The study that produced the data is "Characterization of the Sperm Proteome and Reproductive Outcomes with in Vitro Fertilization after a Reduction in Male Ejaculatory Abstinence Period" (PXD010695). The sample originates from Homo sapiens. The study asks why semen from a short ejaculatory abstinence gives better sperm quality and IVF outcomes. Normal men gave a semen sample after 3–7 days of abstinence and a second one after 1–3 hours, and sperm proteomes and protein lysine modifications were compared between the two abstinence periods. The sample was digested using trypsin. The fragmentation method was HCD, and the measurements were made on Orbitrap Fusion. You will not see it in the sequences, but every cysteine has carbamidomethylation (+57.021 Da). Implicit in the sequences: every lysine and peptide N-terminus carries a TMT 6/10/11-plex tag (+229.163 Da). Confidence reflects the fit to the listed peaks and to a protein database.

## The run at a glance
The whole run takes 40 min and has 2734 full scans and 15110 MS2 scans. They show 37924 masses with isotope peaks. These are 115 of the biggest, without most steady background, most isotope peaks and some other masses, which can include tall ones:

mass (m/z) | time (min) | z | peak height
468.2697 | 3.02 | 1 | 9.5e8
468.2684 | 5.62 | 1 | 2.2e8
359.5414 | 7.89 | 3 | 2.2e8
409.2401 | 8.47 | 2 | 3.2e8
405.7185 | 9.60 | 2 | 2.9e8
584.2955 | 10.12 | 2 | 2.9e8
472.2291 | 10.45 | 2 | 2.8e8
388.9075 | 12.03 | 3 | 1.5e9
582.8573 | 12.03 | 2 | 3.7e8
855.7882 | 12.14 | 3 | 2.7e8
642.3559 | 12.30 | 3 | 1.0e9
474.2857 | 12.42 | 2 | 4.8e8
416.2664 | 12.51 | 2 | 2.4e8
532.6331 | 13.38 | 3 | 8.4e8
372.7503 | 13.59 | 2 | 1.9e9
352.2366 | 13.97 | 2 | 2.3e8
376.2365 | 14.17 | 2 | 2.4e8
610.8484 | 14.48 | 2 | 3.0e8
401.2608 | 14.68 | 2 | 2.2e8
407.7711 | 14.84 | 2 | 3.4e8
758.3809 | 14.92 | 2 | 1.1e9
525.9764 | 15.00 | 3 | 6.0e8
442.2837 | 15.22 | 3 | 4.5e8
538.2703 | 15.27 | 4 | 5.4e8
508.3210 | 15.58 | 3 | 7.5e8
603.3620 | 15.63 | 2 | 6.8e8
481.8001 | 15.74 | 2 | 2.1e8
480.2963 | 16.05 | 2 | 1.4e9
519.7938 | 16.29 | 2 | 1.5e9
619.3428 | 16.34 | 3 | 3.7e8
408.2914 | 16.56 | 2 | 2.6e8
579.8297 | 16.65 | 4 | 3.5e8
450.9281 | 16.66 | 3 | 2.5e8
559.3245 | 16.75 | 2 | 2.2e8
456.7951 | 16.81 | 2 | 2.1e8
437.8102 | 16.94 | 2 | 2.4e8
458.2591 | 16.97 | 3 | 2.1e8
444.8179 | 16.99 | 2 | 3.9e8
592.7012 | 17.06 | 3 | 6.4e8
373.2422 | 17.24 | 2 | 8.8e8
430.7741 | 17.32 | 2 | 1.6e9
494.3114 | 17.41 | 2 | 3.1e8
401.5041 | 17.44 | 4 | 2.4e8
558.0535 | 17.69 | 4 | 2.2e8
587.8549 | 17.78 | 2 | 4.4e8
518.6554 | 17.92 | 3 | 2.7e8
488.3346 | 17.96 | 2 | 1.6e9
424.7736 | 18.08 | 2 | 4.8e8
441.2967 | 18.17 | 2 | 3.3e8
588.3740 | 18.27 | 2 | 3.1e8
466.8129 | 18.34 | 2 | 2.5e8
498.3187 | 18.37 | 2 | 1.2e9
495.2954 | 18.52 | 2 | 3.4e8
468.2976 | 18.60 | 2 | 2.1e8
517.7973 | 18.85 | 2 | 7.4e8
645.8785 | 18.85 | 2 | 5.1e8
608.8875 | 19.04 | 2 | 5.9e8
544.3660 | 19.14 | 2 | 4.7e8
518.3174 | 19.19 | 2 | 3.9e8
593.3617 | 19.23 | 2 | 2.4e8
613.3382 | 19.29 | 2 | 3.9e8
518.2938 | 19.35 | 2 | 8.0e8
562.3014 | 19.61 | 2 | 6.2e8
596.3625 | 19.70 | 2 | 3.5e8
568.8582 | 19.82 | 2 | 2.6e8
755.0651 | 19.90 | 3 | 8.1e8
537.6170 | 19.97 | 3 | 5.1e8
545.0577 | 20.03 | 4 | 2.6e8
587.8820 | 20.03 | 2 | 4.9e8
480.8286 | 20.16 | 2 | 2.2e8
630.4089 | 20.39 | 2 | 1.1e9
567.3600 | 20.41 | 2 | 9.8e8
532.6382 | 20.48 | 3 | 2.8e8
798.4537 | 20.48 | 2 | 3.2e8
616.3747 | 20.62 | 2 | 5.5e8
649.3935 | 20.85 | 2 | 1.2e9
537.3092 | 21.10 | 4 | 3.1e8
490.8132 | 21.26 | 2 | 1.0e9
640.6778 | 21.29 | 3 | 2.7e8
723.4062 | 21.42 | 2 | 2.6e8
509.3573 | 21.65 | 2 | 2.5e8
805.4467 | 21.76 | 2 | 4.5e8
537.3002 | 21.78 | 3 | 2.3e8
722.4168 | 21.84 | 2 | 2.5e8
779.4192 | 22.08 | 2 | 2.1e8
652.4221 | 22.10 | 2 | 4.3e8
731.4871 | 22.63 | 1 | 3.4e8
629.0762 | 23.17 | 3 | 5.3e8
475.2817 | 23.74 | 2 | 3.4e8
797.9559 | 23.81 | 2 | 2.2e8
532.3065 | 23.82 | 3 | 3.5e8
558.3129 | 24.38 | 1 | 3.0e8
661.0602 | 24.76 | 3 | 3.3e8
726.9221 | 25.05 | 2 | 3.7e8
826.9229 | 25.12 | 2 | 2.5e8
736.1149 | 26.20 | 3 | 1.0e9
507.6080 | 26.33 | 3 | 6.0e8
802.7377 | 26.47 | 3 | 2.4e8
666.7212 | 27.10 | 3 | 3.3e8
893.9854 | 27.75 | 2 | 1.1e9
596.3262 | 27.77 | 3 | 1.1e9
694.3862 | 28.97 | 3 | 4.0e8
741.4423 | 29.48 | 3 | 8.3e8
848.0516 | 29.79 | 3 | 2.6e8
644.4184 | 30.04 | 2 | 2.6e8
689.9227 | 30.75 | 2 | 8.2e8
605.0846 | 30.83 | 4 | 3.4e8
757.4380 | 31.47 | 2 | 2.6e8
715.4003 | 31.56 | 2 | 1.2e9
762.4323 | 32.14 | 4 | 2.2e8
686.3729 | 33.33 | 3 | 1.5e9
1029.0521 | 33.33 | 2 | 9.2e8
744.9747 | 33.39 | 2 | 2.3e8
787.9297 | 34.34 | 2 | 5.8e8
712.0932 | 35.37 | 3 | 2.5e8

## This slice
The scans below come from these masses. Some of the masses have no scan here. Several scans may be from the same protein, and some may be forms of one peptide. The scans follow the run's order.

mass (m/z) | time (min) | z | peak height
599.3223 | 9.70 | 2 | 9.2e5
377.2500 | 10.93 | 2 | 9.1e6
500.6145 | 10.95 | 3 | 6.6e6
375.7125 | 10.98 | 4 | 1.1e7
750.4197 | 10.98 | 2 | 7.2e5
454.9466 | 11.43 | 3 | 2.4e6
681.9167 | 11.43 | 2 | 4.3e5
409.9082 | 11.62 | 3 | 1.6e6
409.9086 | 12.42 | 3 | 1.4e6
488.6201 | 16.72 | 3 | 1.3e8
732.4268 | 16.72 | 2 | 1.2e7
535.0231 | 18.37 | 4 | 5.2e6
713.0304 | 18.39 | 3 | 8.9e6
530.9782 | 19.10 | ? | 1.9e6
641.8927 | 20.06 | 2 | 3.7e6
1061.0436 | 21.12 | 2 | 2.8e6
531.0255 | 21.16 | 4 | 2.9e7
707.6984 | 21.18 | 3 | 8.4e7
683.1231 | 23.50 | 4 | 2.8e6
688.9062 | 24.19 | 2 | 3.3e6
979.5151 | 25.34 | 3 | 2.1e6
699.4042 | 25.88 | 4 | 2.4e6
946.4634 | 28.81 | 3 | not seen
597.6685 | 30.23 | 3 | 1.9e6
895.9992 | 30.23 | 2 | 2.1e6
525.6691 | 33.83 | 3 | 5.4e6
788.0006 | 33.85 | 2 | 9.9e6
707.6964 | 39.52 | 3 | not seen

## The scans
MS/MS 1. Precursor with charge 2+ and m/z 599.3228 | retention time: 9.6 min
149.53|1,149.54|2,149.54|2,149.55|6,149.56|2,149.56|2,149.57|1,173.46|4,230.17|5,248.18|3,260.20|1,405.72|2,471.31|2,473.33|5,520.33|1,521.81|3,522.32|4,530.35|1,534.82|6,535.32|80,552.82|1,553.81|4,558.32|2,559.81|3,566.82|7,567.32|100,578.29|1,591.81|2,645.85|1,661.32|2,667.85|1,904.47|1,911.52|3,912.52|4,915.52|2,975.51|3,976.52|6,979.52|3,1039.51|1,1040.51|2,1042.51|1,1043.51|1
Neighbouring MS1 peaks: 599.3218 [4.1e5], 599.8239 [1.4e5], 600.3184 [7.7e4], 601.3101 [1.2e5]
Match: GM(ox)GSM(ox)PK - good, 90%
Peak identities: 230.17: whole tag, 473.33: y2, 567.32: p-CH4SO 2+, 578.29: b4, 661.32: b5-CH4SO

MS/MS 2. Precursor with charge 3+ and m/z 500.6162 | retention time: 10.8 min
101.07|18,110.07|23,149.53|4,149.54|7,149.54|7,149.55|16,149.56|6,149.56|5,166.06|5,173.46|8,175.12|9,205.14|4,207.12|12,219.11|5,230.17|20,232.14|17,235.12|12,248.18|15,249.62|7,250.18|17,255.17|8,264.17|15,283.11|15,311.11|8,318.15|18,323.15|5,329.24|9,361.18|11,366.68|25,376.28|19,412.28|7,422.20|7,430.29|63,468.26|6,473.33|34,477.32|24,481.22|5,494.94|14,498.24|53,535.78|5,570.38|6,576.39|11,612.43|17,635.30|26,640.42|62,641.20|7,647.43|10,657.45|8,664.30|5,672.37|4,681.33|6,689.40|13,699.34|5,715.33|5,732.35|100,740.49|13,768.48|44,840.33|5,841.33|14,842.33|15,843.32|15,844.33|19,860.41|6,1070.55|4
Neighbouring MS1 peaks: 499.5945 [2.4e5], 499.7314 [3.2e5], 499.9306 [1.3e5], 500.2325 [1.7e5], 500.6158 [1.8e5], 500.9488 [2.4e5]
Match: VTPLQPHHEGR - firm, 99%
Peak identities: 101.07: Imm-Q, 110.07: Imm-H, 175.12: y1, 207.12: int. PH-CO, 230.17: whole tag, 232.14: y2, 235.12: int. PH, 249.62: y4 2+, 318.15: y5 2+, 329.24: b1, 361.18: y3, 366.68: y6 2+, 412.28: b2-H2O, 422.20: y7-NH3 2+, 430.29: b2, 481.22: y4-NH3, 494.94: p-NH3 3+, 498.24: y4, 535.78: y9 2+, 612.43: a4, 635.30: y5, 640.42: b4, 715.33: y6-NH3, 732.35: y6, 740.49: a5, 768.48: b5, 860.41: y7, 1070.55: y9

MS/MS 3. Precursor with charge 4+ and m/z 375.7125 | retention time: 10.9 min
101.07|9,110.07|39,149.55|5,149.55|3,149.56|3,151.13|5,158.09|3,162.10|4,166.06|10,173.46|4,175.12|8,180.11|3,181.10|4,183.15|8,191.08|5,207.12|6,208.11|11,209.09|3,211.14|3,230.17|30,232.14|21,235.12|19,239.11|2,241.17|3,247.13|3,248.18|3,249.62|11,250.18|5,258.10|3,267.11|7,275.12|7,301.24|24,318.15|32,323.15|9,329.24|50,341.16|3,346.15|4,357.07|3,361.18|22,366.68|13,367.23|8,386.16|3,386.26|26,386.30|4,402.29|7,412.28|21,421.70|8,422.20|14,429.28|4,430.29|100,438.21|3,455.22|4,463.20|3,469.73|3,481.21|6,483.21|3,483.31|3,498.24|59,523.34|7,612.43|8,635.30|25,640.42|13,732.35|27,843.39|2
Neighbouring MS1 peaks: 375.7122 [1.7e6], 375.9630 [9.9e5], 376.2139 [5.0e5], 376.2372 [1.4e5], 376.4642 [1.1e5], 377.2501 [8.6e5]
Same neutral mass as scan 2, at another charge and at about the same time. The peaks in common include that scan's y2, y3, y4, y4 2+, y5, y5 2+, y6 and y6 2+.
Match: VTPLQPHHEGR - firm, 99%
Peak identities: 101.07: Imm-Q, 110.07: Imm-H, 158.09: y1-NH3, 175.12: y1, 181.10: y3 2+, 183.15: int. PL-CO, 207.12: int. PH-CO, 211.14: int. PL, 230.17: whole tag, 232.14: y2, 235.12: int. PH, 239.11: int. HE-CO, 247.13: int. HH-CO, 249.62: y4 2+, 267.11: int. HE, 275.12: int. HH, 301.24: a1, 318.15: y5 2+, 329.24: b1, 361.18: y3, 366.68: y6 2+, 402.29: a2, 412.28: b2-H2O, 421.70: y7-H2O 2+, 422.20: y7-NH3 2+, 430.29: b2, 481.21: y4-NH3, 498.24: y4, 612.43: a4, 635.30: y5, 640.42: b4, 732.35: y6, 843.39: y7-NH3

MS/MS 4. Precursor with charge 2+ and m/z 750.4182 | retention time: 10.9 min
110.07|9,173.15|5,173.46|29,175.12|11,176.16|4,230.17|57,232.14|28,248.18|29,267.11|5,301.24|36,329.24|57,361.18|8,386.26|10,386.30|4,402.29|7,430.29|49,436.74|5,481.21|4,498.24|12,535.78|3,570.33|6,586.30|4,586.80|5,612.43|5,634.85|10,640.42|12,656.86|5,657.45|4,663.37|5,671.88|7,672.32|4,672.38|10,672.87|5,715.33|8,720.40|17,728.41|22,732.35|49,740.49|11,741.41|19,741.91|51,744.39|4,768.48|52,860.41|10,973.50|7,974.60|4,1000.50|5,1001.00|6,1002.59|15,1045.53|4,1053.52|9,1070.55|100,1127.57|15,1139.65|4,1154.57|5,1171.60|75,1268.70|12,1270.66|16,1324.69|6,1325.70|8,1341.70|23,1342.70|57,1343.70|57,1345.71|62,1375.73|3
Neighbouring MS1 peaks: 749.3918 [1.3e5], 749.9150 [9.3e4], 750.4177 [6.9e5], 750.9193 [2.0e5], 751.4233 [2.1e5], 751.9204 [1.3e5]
The same neutral mass as scan 3, at another charge and at about the same time. The peaks in common include that scan's b1, b2, b4, y1, y2, y3, y4 and y6.
Match: VTPLQPHHEGR - firm, 99%
Peak identities: 110.07: Imm-H, 175.12: y1, 230.17: whole tag, 232.14: y2, 267.11: int. HE, 301.24: a1, 329.24: b1, 361.18: y3, 402.29: a2, 430.29: b2, 481.21: y4-NH3, 498.24: y4, 535.78: y9 2+, 570.33: b8 2+, 586.30: y10 2+, 586.80: y10 2+ isotope, 612.43: a4, 634.85: b9 2+, 640.42: b4, 663.37: b10 2+, 715.33: y6-NH3, 732.35: y6, 740.49: a5, 741.41: p-H2O 2+, 741.91: p-NH3 2+, 768.48: b5, 860.41: y7, 973.50: y8, 974.60: a7, 1002.59: b7, 1053.52: y9-NH3, 1070.55: y9, 1139.65: b8, 1154.57: y10-NH3, 1171.60: y10, 1268.70: b9

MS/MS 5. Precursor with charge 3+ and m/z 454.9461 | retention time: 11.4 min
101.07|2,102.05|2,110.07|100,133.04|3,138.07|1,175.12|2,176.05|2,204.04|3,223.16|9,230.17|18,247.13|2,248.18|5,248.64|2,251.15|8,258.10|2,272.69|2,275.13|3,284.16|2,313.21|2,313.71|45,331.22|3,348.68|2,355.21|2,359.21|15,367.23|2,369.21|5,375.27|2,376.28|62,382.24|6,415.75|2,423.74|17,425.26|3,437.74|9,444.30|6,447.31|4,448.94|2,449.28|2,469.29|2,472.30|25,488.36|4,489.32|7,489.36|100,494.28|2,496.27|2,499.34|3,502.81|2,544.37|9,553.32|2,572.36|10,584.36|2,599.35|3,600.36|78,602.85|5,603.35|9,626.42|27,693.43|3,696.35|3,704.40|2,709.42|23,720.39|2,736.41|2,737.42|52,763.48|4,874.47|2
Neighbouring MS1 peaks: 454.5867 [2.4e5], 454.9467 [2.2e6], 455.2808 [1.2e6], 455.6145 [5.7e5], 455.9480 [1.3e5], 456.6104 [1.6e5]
Match: EIQHHLK - good, 90%; or ELQHHLK - speculative, 5%
Peak identities under the best match: 101.07: Imm-Q, 102.05: Imm-E, 110.07: Imm-H, 223.16: int. HL-CO, 230.17: whole tag, 247.13: int. HH-CO, 251.15: int. HL, 275.13: int. HH, 313.71: y3 2+, 331.22: a1, 359.21: b1, 369.21: b4 2+, 376.28: y1, 382.24: y4 2+, 437.74: b5 2+, 444.30: a2, 448.94: p-H2O 3+, 449.28: p-H2O 3+ isotope, 472.30: b2, 489.36: y2, 494.28: b6 2+, 502.81: y6 2+, 572.36: a3, 600.36: b3, 626.42: y3, 709.42: a4, 720.39: b4-NH3, 737.42: b4, 763.48: y4, 874.47: b5

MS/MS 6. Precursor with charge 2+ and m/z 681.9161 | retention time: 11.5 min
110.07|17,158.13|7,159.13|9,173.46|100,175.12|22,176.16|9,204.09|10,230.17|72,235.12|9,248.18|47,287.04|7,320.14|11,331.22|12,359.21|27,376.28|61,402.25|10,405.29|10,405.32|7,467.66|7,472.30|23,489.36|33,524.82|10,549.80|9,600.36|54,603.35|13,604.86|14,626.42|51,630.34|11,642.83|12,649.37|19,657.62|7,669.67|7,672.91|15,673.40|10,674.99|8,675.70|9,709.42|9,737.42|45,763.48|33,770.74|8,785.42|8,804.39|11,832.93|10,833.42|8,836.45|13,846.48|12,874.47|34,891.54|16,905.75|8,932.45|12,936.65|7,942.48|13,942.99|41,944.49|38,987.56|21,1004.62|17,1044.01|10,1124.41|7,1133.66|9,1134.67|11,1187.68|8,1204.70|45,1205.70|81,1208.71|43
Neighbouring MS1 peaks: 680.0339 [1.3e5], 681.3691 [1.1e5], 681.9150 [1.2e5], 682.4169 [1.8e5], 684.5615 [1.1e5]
The same neutral mass as scan 5, in a different charge state and at about the same time. Shared peaks include scan 5's b2, b3, b4, b5, y1, y2, y3 and y4.
Match: EIQHHLK - good, 90%; or ELQHHLK - speculative, 5%
Peak identities under the best match: 110.07: Imm-H, 230.17: whole tag, 331.22: a1, 359.21: b1, 376.28: y1, 472.30: b2, 489.36: y2, 600.36: b3, 626.42: y3, 672.91: p-H2O 2+, 673.40: p-NH3 2+, 709.42: a4, 737.42: b4, 763.48: y4, 846.48: a5, 874.47: b5, 891.54: y5, 987.56: b6, 1004.62: y6

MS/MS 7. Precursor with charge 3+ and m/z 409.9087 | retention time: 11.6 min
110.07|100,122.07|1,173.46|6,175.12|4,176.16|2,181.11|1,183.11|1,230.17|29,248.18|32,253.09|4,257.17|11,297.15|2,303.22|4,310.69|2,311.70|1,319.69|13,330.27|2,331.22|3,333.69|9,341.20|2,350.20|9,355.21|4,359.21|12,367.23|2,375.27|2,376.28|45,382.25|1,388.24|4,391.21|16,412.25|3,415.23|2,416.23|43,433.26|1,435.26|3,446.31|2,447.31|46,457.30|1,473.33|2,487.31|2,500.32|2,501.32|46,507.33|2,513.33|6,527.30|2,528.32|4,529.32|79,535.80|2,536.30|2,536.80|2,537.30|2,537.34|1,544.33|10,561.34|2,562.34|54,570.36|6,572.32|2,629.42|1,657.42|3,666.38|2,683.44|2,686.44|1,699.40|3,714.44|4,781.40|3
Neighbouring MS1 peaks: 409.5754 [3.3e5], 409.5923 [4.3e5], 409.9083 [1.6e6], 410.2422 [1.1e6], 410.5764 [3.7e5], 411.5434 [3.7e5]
Match: AEVHDAK - good, 85%
Peak identities: 110.07: Imm-H, 230.17: whole tag, 253.09: int. HD, 333.69: b4 2+, 341.20: y4-H2O 2+, 350.20: y4 2+, 376.28: y1, 391.21: b5 2+, 447.31: y2, 501.32: a3, 529.32: b3, 544.33: y3-H2O, 562.34: y3, 666.38: b4, 699.40: y4, 781.40: b5

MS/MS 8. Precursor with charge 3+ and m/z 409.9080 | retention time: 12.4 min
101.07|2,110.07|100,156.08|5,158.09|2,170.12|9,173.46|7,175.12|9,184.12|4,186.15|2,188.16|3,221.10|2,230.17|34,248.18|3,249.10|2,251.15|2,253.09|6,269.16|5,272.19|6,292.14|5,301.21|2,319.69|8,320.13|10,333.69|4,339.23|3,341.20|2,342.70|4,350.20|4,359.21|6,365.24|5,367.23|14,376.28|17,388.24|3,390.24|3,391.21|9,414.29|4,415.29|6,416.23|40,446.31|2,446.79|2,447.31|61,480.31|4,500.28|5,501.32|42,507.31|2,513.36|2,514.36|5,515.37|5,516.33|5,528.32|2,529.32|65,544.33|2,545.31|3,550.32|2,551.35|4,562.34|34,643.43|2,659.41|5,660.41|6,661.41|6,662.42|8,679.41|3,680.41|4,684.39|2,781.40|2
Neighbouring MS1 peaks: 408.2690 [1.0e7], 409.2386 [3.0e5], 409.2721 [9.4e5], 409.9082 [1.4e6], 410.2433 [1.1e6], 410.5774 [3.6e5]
The same precursor as scan 7. Shared peaks include scan 7's b3, b4 2+, b5, b5 2+, y1, y2, y3 and y4 2+.
Match: AEVHDAK - firm, 98%
Peak identities: 110.07: Imm-H, 230.17: whole tag, 253.09: int. HD, 301.21: b1, 333.69: b4 2+, 341.20: y4-H2O 2+, 350.20: y4 2+, 376.28: y1, 391.21: b5 2+, 447.31: y2, 501.32: a3, 529.32: b3, 544.33: y3-H2O, 545.31: y3-NH3, 562.34: y3, 781.40: b5

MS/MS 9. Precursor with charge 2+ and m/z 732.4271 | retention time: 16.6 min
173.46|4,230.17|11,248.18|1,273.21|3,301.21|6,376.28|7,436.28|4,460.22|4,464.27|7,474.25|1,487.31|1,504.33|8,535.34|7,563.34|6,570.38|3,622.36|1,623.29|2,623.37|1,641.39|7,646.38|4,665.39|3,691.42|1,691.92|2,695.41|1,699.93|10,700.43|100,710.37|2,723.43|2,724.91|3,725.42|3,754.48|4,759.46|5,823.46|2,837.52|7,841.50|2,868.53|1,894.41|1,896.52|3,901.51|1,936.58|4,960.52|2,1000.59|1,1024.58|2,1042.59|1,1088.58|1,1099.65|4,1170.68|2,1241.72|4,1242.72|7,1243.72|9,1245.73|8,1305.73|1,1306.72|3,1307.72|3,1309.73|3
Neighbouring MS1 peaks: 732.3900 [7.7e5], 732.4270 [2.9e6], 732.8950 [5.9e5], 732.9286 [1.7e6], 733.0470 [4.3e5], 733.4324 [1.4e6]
Match: AYVM(ox)LHQK - firm, 99%
Peak identities: 230.17: whole tag, 273.21: a1, 301.21: b1, 376.28: y1, 436.28: a2, 464.27: b2, 487.31: y2-NH3, 504.33: y2, 535.34: a3, 563.34: b3, 641.39: y3, 646.38: b4-CH4SO, 700.43: p-CH4SO 2+, 710.37: b4, 723.43: p-H2O 2+, 754.48: y4, 759.46: b5-CH4SO, 823.46: b5, 837.52: y5-CH4SO, 896.52: b6-CH4SO, 901.51: y5, 936.58: y6-CH4SO, 960.52: b6, 1000.59: y6, 1024.58: b7-CH4SO, 1088.58: b7, 1099.65: y7-CH4SO

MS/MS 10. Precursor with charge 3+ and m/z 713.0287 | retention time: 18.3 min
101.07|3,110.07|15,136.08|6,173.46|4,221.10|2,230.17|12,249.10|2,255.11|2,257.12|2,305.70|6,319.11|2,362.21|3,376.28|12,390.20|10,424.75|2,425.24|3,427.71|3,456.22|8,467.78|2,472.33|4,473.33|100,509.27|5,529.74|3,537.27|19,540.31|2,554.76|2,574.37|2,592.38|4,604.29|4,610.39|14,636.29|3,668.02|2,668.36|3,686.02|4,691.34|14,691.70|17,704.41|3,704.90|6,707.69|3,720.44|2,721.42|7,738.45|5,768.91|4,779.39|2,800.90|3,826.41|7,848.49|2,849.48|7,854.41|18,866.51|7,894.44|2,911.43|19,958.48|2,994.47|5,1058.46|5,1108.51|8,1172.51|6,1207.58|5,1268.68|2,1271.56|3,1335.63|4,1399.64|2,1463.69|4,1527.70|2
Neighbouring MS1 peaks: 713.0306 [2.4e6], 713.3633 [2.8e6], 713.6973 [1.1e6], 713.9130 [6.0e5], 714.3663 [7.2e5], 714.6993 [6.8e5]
Match: CFPGYGM(ox)NVQQHPK - firm, 99%
Peak identities: 101.07: Imm-Q, 110.07: Imm-H, 136.08: Imm-Y, 230.17: whole tag, 257.12: int. QQ, 305.70: y3 2+, 319.11: int. GM(ox)N, 362.21: a1, 376.28: y1, 390.20: b1, 425.24: y5-NH3 2+, 473.33: y2, 509.27: a2, 537.27: b2, 540.31: y7 2+, 592.38: y3-H2O, 610.39: y3, 691.34: b4, 691.70: p-CH4SO 3+, 720.44: y4-H2O, 721.42: y4-NH3, 738.45: y4, 768.91: y12-CH4SO 2+, 800.90: y12 2+, 826.41: a5, 849.48: y5-NH3, 854.41: b5, 866.51: y5, 911.43: b6, 994.47: b7-CH4SO, 1058.46: b7, 1108.51: b8-CH4SO, 1172.51: b8, 1207.58: b9-CH4SO, 1335.63: b10-CH4SO, 1399.64: b10, 1463.69: b11-CH4SO, 1527.70: b11

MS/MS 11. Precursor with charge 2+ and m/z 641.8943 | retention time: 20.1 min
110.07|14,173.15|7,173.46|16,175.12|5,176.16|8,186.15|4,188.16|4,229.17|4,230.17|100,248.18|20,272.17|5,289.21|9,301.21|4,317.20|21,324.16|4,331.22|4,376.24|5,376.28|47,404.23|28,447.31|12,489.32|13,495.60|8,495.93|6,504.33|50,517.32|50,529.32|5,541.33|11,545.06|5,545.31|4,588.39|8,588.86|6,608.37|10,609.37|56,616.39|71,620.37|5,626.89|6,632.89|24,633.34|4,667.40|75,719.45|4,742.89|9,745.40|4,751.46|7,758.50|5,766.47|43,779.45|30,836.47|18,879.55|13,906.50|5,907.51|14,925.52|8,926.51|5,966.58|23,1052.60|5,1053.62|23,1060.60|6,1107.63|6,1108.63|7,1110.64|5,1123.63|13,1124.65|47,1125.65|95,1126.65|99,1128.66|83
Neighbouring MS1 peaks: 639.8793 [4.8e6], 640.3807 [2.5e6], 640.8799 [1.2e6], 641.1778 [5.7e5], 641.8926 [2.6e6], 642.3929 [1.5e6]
Match: SSLVYGAK - firm, 99%
Peak identities: 230.17: whole tag, 289.21: a1, 317.20: b1, 376.24: a2, 376.28: y1, 404.23: b2, 447.31: y2, 489.32: a3, 504.33: y3, 517.32: b3, 588.39: a4, 616.39: b4, 632.89: p-H2O 2+, 667.40: y4, 751.46: a5, 766.47: y5, 779.45: b5, 836.47: b6, 879.55: y6, 907.51: b7, 966.58: y7

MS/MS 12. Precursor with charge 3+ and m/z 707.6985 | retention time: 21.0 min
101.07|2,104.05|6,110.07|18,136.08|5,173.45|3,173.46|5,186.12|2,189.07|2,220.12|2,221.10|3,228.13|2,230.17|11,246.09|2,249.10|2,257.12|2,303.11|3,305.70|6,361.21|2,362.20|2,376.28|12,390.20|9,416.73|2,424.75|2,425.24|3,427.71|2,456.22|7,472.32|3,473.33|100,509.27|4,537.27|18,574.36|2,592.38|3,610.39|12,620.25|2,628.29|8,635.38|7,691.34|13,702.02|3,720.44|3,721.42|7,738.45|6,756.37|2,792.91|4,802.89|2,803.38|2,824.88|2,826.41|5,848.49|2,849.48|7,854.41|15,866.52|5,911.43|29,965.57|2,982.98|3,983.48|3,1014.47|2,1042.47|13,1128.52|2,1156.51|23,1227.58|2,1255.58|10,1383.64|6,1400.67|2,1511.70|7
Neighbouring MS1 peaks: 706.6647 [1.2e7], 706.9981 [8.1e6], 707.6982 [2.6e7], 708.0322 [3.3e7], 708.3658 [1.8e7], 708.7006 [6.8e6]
Compared with scan 10, this peptide measures about 15.99 Da lighter. The peaks in common include that scan's b4, b5, b6, y1, y2, y3, y3 2+ and y4. Moved by the same mass, divided by the ion's charge: that scan's b7 to 1042.47, b8 to 1156.51, b10 to 1383.64, b11 to 1511.70, y12 2+ to 792.91.
Match: CFPGYGMNVQQHPK - firm, 99%
Peak identities: 101.07: Imm-Q, 104.05: Imm-M, 110.07: Imm-H, 136.08: Imm-Y, 189.07: int. GM, 228.13: int. VQ, 230.17: whole tag, 246.09: int. MN, 257.12: int. QQ, 303.11: int. GMN, 305.70: y3 2+, 361.21: y4-NH3 2+, 362.20: a1, 376.28: y1, 390.20: b1, 425.24: y5-NH3 2+, 473.33: y2, 509.27: a2, 537.27: b2, 592.38: y3-H2O, 610.39: y3, 620.25: int. PGYGMN, 691.34: b4, 702.02: p-NH3 3+, 720.44: y4-H2O, 721.42: y4-NH3, 738.45: y4, 792.91: y12 2+, 824.88: b12 2+, 826.41: a5, 849.48: y5-NH3, 854.41: b5, 911.43: b6, 965.57: y6, 1014.47: a7, 1042.47: b7, 1128.52: a8, 1156.51: b8, 1227.58: a9, 1255.58: b9, 1383.64: b10, 1511.70: b11

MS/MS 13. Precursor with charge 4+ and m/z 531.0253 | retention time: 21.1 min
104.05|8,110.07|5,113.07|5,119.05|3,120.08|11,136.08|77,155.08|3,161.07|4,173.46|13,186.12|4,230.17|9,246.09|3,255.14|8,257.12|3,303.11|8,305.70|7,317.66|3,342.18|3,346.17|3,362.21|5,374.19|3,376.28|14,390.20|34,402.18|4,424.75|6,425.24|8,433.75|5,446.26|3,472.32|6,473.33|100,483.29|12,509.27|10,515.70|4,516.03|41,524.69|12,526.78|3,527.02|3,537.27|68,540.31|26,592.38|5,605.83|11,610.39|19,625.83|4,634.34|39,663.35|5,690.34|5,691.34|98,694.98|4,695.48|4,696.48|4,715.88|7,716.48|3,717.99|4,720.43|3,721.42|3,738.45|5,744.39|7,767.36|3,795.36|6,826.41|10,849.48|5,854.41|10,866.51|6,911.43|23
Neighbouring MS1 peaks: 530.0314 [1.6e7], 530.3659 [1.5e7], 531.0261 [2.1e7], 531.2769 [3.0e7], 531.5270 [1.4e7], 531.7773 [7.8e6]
The same neutral mass as scan 12, at another charge and at about the same time. Shared peaks include scan 12's b4, b5, b6, y1, y2, y3, y3 2+ and y4.
Match: CFPGYGMNVQQHPK - firm, 99%
Peak identities: 104.05: Imm-M, 110.07: Imm-H, 120.08: Imm-F, 136.08: Imm-Y, 155.08: int. PG, 230.17: whole tag, 246.09: int. MN, 257.12: int. QQ, 303.11: int. GMN, 305.70: y3 2+, 342.18: int. NVQ, 362.21: a1, 376.28: y1, 390.20: b1, 402.18: int. GMNV, 425.24: y5-NH3 2+, 433.75: y5 2+, 473.33: y2, 483.29: y6 2+, 509.27: a2, 537.27: b2, 540.31: y7 2+, 592.38: y3-H2O, 605.83: y8 2+, 610.39: y3, 625.83: y9-NH3 2+, 634.34: y9 2+, 663.35: a4, 691.34: b4, 715.88: y10 2+, 720.43: y4-H2O, 721.42: y4-NH3, 738.45: y4, 744.39: y11 2+, 826.41: a5, 849.48: y5-NH3, 854.41: b5, 866.51: y5, 911.43: b6

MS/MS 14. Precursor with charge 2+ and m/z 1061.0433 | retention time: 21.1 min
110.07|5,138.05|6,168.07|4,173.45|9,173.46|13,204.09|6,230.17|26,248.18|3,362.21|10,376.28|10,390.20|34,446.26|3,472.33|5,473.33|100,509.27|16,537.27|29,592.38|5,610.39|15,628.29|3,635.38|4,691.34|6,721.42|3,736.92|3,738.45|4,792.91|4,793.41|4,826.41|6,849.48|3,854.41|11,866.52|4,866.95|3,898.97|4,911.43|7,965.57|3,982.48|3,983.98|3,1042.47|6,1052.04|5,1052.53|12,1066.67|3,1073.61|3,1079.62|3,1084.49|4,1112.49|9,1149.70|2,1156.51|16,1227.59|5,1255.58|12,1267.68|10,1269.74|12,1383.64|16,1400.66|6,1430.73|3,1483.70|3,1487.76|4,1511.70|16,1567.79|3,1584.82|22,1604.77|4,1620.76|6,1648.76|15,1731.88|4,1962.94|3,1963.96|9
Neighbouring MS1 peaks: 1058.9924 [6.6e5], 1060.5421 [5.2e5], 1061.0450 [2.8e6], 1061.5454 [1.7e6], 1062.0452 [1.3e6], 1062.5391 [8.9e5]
The same neutral mass as scan 13, at another charge and at about the same time. Shared peaks include scan 13's b2, b4, b5, b6, y1, y2, y3 and y4.
Match: CFPGYGMNVQQHPK - firm, 99%
Peak identities: 110.07: Imm-H, 230.17: whole tag, 362.21: a1, 376.28: y1, 390.20: b1, 473.33: y2, 509.27: a2, 537.27: b2, 592.38: y3-H2O, 610.39: y3, 691.34: b4, 721.42: y4-NH3, 738.45: y4, 792.91: y12 2+, 793.41: y12 2+ isotope, 826.41: a5, 849.48: y5-NH3, 854.41: b5, 911.43: b6, 965.57: y6, 1042.47: b7, 1052.04: p-H2O 2+, 1052.53: p-NH3 2+, 1079.62: y7, 1156.51: b8, 1227.59: a9, 1255.58: b9, 1267.68: y9, 1383.64: b10, 1430.73: y10, 1483.70: a11, 1487.76: y11, 1511.70: b11, 1567.79: y12-NH3, 1584.82: y12, 1620.76: a12, 1648.76: b12, 1731.88: y13

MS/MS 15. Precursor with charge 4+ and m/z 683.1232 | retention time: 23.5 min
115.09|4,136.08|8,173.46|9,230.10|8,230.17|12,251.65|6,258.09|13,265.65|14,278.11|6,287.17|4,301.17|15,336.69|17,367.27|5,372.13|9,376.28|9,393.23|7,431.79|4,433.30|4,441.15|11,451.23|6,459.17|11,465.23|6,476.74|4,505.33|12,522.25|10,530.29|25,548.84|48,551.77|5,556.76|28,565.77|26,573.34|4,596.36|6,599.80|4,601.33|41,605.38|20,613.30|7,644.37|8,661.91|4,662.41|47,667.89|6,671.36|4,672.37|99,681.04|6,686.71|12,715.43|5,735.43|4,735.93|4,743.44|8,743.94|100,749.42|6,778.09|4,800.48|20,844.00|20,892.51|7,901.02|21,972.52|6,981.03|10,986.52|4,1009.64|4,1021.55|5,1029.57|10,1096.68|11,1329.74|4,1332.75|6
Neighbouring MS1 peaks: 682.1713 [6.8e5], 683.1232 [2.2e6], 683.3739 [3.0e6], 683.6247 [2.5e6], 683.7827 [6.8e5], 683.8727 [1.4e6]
Match: YHAAPCNSIYNISFEKK - firm, 99%
Peak identities: 136.08: Imm-Y, 230.10: int. PC-CO, 230.17: whole tag, 258.09: int. PC, 265.65: b2 2+, 278.11: int. YN, 301.17: b3 2+, 336.69: b4 2+, 367.27: y2 2+, 372.13: int. PCN, 376.28: y1, 393.23: b1, 431.79: y3 2+, 459.17: int. PCNS, 465.23: b6 2+, 505.33: y4 2+, 522.25: b7 2+, 530.29: b2, 548.84: y5 2+, 556.76: b8-H2O 2+, 565.77: b8 2+, 573.34: a3, 601.33: b3, 605.38: y6 2+, 613.30: b9-H2O 2+, 644.37: a4, 662.41: y7 2+, 672.37: b4, 686.71: y13 3+, 743.94: y8 2+, 800.48: y9 2+, 844.00: y10 2+, 892.51: y11-NH3 2+, 901.02: y11 2+, 972.52: y12-NH3 2+, 981.03: y12 2+, 1009.64: y4, 1029.57: y13 2+, 1096.68: y5

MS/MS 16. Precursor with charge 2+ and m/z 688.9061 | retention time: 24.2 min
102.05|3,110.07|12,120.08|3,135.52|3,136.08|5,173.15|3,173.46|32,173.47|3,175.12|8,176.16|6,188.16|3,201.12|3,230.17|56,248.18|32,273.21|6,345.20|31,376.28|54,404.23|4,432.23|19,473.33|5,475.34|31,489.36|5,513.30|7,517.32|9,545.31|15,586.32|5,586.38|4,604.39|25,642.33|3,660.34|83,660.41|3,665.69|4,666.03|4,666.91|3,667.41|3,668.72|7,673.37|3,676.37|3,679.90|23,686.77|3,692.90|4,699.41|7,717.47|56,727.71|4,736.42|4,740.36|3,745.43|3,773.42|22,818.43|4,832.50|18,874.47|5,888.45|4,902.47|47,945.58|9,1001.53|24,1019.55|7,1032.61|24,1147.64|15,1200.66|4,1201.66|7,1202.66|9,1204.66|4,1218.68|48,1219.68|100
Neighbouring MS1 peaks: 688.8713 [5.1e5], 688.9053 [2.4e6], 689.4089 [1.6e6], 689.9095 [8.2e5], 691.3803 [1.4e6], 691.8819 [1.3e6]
Match: DSLDIEVK - firm, 99%
Peak identities: 102.05: Imm-E, 201.12: int. SL, 230.17: whole tag, 345.20: b1, 376.28: y1, 404.23: a2, 432.23: b2, 475.34: y2, 517.32: a3, 545.31: b3, 586.38: y3-H2O, 604.39: y3, 642.33: b4-H2O, 660.34: b4, 679.90: p-H2O 2+, 717.47: y4, 745.43: a5, 773.42: b5, 832.50: y5, 874.47: a6, 902.47: b6, 945.58: y6, 1001.53: b7, 1032.61: y7

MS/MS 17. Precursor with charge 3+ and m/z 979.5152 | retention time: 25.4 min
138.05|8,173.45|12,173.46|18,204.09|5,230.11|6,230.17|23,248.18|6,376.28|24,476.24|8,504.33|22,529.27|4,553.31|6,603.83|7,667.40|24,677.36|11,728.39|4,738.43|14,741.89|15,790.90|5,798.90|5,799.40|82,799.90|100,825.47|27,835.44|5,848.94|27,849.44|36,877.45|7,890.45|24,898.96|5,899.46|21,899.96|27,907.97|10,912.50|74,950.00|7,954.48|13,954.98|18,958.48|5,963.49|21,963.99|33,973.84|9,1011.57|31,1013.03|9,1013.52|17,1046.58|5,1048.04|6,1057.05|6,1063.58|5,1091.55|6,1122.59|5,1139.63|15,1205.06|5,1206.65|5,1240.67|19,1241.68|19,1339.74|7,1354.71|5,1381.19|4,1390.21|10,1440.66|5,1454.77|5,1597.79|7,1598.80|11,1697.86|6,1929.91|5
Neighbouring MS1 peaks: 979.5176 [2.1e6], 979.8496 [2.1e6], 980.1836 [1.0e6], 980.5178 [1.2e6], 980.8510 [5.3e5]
Match: MDKNASTFEDVTQVSSAYQK - firm, 99%
Peak identities: 230.11: int. TQ, 230.17: whole tag, 376.28: y1, 476.24: b2, 504.33: y2, 553.31: b6 2+, 603.83: b7 2+, 667.40: y3, 677.36: b8 2+, 738.43: y4, 741.89: b9 2+, 799.40: b10 2+, 799.90: b10 2+ isotope, 825.47: y5, 848.94: b11 2+, 849.44: b11 2+ isotope, 890.45: b12-H2O 2+, 899.46: b12 2+, 899.96: b12 2+ isotope, 912.50: y6, 954.48: b13-H2O 2+, 954.98: b13-NH3 2+, 963.49: b13 2+, 963.99: b13 2+ isotope, 973.84: p-NH3 3+, 1011.57: y7, 1013.03: b14 2+, 1013.52: b14 2+ isotope, 1122.59: y8-NH3, 1139.63: y8, 1206.65: b7, 1240.67: y9, 1241.68: y9 isotope, 1339.74: y10, 1454.77: y11, 1597.79: b10, 1598.80: b10 isotope

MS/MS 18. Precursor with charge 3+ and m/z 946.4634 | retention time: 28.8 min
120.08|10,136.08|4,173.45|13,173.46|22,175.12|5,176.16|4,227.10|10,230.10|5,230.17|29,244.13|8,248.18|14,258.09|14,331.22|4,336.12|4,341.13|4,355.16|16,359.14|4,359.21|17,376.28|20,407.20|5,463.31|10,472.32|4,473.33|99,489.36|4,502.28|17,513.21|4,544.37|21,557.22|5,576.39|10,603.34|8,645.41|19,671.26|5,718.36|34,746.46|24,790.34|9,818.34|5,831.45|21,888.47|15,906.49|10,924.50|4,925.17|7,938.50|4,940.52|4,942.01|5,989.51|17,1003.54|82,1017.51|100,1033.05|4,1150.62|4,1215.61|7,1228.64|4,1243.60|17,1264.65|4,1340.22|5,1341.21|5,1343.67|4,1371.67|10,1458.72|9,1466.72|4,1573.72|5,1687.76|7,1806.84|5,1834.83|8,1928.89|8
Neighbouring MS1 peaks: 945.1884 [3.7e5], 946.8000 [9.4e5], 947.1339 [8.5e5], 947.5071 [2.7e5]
Match: EPFDLGEPEQSN(deam)GGFPCTTAPK - firm, 98%
Peak identities: 120.08: Imm-F, 227.10: int. EP, 230.10: int. PC-CO, 230.17: whole tag, 258.09: int. PC, 331.22: a1, 341.13: int. PCT-H2O, 355.16: int. PEQ, 359.14: int. PCT, 359.21: b1, 376.28: y1, 473.33: y2, 502.28: y7 2+, 544.37: y3, 557.22: int. PEQSN(deam), 603.34: b3, 645.41: y4, 718.36: b4, 746.46: y5, 831.45: b5, 888.47: b6, 906.49: y6, 989.51: a7, 1003.54: y7, 1017.51: b7, 1150.62: y8, 1215.61: a9, 1243.60: b9, 1264.65: y10, 1343.67: a10, 1371.67: b10, 1466.72: y12, 1573.72: b12, 1687.76: b14, 1806.84: a15, 1834.83: b15

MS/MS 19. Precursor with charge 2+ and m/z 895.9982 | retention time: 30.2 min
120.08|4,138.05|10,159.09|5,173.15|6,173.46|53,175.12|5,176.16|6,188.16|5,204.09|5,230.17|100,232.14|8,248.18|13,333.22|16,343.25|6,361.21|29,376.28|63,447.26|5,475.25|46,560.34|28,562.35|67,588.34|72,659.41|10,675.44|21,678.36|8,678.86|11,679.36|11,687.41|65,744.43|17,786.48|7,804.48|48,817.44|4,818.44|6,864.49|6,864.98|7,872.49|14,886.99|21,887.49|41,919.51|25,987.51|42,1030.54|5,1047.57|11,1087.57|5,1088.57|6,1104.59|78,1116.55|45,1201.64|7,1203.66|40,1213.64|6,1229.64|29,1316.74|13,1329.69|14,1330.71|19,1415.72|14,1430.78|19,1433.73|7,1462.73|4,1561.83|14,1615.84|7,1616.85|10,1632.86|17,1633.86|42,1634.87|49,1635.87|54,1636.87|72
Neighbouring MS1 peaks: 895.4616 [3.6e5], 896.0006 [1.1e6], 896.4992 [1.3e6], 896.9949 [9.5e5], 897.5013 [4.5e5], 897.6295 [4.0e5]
Match: MNLVGQDEIWK - firm, 99%
Peak identities: 159.09: Imm-W, 230.17: whole tag, 333.22: a1, 361.21: b1, 376.28: y1, 447.26: a2, 475.25: b2, 560.34: a3, 562.35: y2, 588.34: b3, 659.41: a4, 675.44: y3, 687.41: b4, 744.43: b5, 786.48: y4-H2O, 804.48: y4, 872.49: b6, 886.99: p-H2O 2+, 887.49: p-NH3 2+, 919.51: y5, 987.51: b7, 1030.54: y6-NH3, 1047.57: y6, 1087.57: y7-NH3, 1088.57: y7-NH3 isotope, 1104.59: y7, 1116.55: b8, 1201.64: a9, 1203.66: y8, 1229.64: b9, 1316.74: y9, 1415.72: b10, 1430.78: y10

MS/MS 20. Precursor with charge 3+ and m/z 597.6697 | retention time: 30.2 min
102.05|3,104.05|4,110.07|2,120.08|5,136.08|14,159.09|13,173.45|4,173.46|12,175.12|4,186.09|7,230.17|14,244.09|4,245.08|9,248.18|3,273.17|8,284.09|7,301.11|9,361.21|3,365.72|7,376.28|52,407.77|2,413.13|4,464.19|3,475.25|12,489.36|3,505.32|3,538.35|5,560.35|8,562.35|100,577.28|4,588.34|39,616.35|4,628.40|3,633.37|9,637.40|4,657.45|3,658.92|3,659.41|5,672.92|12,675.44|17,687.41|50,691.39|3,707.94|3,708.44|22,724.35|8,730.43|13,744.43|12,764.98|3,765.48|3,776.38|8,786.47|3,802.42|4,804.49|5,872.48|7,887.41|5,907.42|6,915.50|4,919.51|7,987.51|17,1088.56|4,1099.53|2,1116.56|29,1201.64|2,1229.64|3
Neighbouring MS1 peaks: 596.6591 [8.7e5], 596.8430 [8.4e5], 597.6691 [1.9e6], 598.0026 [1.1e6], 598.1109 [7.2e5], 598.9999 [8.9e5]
Same neutral mass as scan 19, in a different charge state and at about the same time. Recurring here: scan 19's b7, b8, b9, y1, y2, y3, y4 and y5.
Match: MNLVGQDEIWK - firm, 99%
Peak identities: 102.05: Imm-E, 104.05: Imm-M, 159.09: Imm-W, 186.09: int. GQ, 230.17: whole tag, 244.09: int. QD, 245.08: int. DE, 273.17: y2-NH3 2+, 301.11: int. GQD, 361.21: b1, 376.28: y1, 475.25: b2, 560.35: a3, 562.35: y2, 588.34: b3, 659.41: a4, 675.44: y3, 687.41: b4, 744.43: b5, 786.47: y4-H2O, 804.49: y4, 872.48: b6, 919.51: y5, 987.51: b7, 1088.56: a8, 1099.53: b8-NH3, 1116.56: b8, 1201.64: a9, 1229.64: b9
Likely interfering peptide: LGSECMYFLECR/3 at m/z 598.61, with 175.12: y1, 464.19: y3, 577.28: y4, 616.35: b4, 724.35: y5, 776.38: b5, 887.41: y6, 907.42: b6

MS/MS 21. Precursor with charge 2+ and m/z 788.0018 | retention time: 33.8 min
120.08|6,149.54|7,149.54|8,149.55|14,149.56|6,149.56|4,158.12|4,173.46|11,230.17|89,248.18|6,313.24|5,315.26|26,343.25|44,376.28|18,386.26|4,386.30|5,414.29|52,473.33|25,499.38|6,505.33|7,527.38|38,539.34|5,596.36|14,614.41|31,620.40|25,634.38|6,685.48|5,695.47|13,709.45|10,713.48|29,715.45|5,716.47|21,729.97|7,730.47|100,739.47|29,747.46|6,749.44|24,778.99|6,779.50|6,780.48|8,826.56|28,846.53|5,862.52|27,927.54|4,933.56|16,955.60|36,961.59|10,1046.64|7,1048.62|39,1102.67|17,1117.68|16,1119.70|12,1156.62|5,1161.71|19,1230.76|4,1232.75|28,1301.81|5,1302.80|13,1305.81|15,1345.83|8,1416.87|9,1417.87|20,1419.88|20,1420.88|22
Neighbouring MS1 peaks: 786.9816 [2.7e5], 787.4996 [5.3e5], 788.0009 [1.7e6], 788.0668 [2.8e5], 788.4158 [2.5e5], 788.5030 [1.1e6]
Match: IAISVIEFKP - firm, 99%
Peak identities: 120.08: Imm-F, 230.17: whole tag, 315.26: a1, 343.25: b1, 386.30: a2, 414.29: b2, 473.33: y2, 499.38: a3, 505.33: int. FK, 527.38: b3, 614.41: b4, 620.40: y3, 634.38: int. EFK, 685.48: a5, 695.47: b5-H2O, 713.48: b5, 730.47: b9 2+, 747.46: int. IEFK, 749.44: y4, 778.99: p-H2O 2+, 779.50: p-H2O 2+ isotope, 826.56: b6, 862.52: y5, 955.60: b7, 961.59: y6, 1048.62: y7, 1102.67: b8, 1161.71: y8, 1232.75: y9

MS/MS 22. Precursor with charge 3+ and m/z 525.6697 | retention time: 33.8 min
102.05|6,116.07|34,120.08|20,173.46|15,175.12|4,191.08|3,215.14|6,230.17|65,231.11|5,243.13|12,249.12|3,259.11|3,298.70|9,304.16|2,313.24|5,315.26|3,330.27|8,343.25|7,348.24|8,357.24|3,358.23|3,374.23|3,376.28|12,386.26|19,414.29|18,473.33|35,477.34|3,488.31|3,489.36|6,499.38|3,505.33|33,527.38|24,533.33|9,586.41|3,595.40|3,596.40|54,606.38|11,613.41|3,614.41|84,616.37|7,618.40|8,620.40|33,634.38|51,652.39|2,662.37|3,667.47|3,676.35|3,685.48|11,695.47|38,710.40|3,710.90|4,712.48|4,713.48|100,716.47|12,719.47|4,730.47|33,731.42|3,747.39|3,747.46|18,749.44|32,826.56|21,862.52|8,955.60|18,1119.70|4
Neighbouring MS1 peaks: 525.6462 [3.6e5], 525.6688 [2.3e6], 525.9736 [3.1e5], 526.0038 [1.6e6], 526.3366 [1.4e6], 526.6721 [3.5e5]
Same neutral mass as scan 21, in a different charge state and at about the same time. Shared peaks include that scan's b5, b6, b7, b9 2+, y2, y3, y4 and y5.
Match: IAISVIEFKP - firm, 99%
Peak identities: 102.05: Imm-E, 116.07: y1, 120.08: Imm-F, 215.14: int. IE-CO, 230.17: whole tag, 243.13: int. IE, 315.26: a1, 343.25: b1, 414.29: b2, 473.33: y2, 477.34: int. FK-CO, 499.38: a3, 505.33: int. FK, 527.38: b3, 586.41: a4, 596.40: b4-H2O, 614.41: b4, 616.37: int. EFK-H2O, 620.40: y3, 634.38: int. EFK, 685.48: a5, 695.47: b5-H2O, 713.48: b5, 730.47: b9 2+, 747.46: int. IEFK, 749.44: y4, 826.56: b6, 862.52: y5, 955.60: b7

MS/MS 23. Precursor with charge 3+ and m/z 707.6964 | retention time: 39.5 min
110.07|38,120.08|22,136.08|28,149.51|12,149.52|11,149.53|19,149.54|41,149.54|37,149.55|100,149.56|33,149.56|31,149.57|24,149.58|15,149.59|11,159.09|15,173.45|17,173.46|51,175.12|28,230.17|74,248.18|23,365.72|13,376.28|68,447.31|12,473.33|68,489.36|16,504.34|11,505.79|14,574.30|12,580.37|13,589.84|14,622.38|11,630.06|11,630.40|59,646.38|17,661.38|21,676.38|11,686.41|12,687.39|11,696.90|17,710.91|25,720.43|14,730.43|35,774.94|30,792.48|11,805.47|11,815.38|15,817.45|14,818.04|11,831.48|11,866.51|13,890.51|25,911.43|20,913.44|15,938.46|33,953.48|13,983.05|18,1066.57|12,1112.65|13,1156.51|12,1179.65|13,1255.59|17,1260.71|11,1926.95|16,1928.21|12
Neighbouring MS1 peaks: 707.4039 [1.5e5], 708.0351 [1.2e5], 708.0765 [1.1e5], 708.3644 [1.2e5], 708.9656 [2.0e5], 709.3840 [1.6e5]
The same neutral mass as scan 14, at another charge, but 18 min later. The peaks in common include scan 14's b6, b8, b9, y1 and y2.
Match: CFPGYGMNVQQHPK - good, 90%
Peak identities: 110.07: Imm-H, 120.08: Imm-F, 136.08: Imm-Y, 230.17: whole tag, 376.28: y1, 473.33: y2, 866.51: y5, 911.43: b6, 1156.51: b8, 1255.59: b9

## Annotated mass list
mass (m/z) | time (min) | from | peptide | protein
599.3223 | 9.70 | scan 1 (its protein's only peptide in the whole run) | GM(ox)GSM(ox)PK | CORO1B (rests on one peptide)
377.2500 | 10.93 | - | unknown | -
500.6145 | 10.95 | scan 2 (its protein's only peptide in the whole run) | VTPLQPHHEGR | SPMIP7 (rests on one peptide)
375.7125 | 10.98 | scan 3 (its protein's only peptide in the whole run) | VTPLQPHHEGR | SPMIP7 (rests on one peptide)
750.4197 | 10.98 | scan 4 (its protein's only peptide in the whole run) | VTPLQPHHEGR | SPMIP7 (rests on one peptide)
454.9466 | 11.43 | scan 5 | EIQHHLK | SH3GL1 (or a close relative)
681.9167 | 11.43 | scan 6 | EIQHHLK | SH3GL1 (or a close relative)
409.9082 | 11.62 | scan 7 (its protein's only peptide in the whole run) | AEVHDAK | SFI1 (rests on one peptide)
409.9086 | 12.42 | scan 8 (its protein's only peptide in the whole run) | AEVHDAK | SFI1 (rests on one peptide)
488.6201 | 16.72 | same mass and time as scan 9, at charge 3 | AYVM(ox)LHQK | ZPBP
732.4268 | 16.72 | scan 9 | AYVM(ox)LHQK | ZPBP
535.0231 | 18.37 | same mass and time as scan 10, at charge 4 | CFPGYGM(ox)NVQQHPK | ZPBP
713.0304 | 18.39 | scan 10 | CFPGYGM(ox)NVQQHPK | ZPBP
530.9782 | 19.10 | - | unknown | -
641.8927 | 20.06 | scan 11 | SSLVYGAK | ZPBP
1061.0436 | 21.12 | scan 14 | CFPGYGMNVQQHPK | ZPBP
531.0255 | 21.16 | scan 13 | CFPGYGMNVQQHPK | ZPBP
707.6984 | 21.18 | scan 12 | CFPGYGMNVQQHPK | ZPBP
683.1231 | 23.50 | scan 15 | YHAAPCNSIYNISFEKK | ZPBP
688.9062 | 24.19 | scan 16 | DSLDIEVK | SH3GL1 (or a close relative)
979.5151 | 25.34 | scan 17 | MDKNASTFEDVTQVSSAYQK | CTTN
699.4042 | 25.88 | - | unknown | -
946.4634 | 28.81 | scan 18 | EPFDLGEPEQSN(deam)GGFPCTTAPK | SH3GL1
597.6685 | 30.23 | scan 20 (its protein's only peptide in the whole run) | MNLVGQDEIWK | CIMIP1 (rests on one peptide)
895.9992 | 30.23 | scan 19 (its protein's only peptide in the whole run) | MNLVGQDEIWK | CIMIP1 (rests on one peptide)
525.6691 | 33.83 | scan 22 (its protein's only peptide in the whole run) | IAISVIEFKP | RSPH14 (rests on one peptide)
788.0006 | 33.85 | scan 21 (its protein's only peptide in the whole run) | IAISVIEFKP | RSPH14 (rests on one peptide)
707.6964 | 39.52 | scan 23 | CFPGYGMNVQQHPK | ZPBP

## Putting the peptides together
- Scans 5, 6, 16 and 18: 3 peptides of Endophilin-A2 (SH3GL1, Q99961). These scans cover residues 129-136, 153-159 and 261-282 of its 368 residues. 2 of the peptides could also come from a close relative.
- Scans 9, 10, 11, 12, 13, 14, 15 and 23: 4 peptides of Zona pellucida-binding protein 1 (ZPBP, Q9BS86). These scans cover residues 72-79, 177-193, 302-315 and 341-348 of its 351 residues.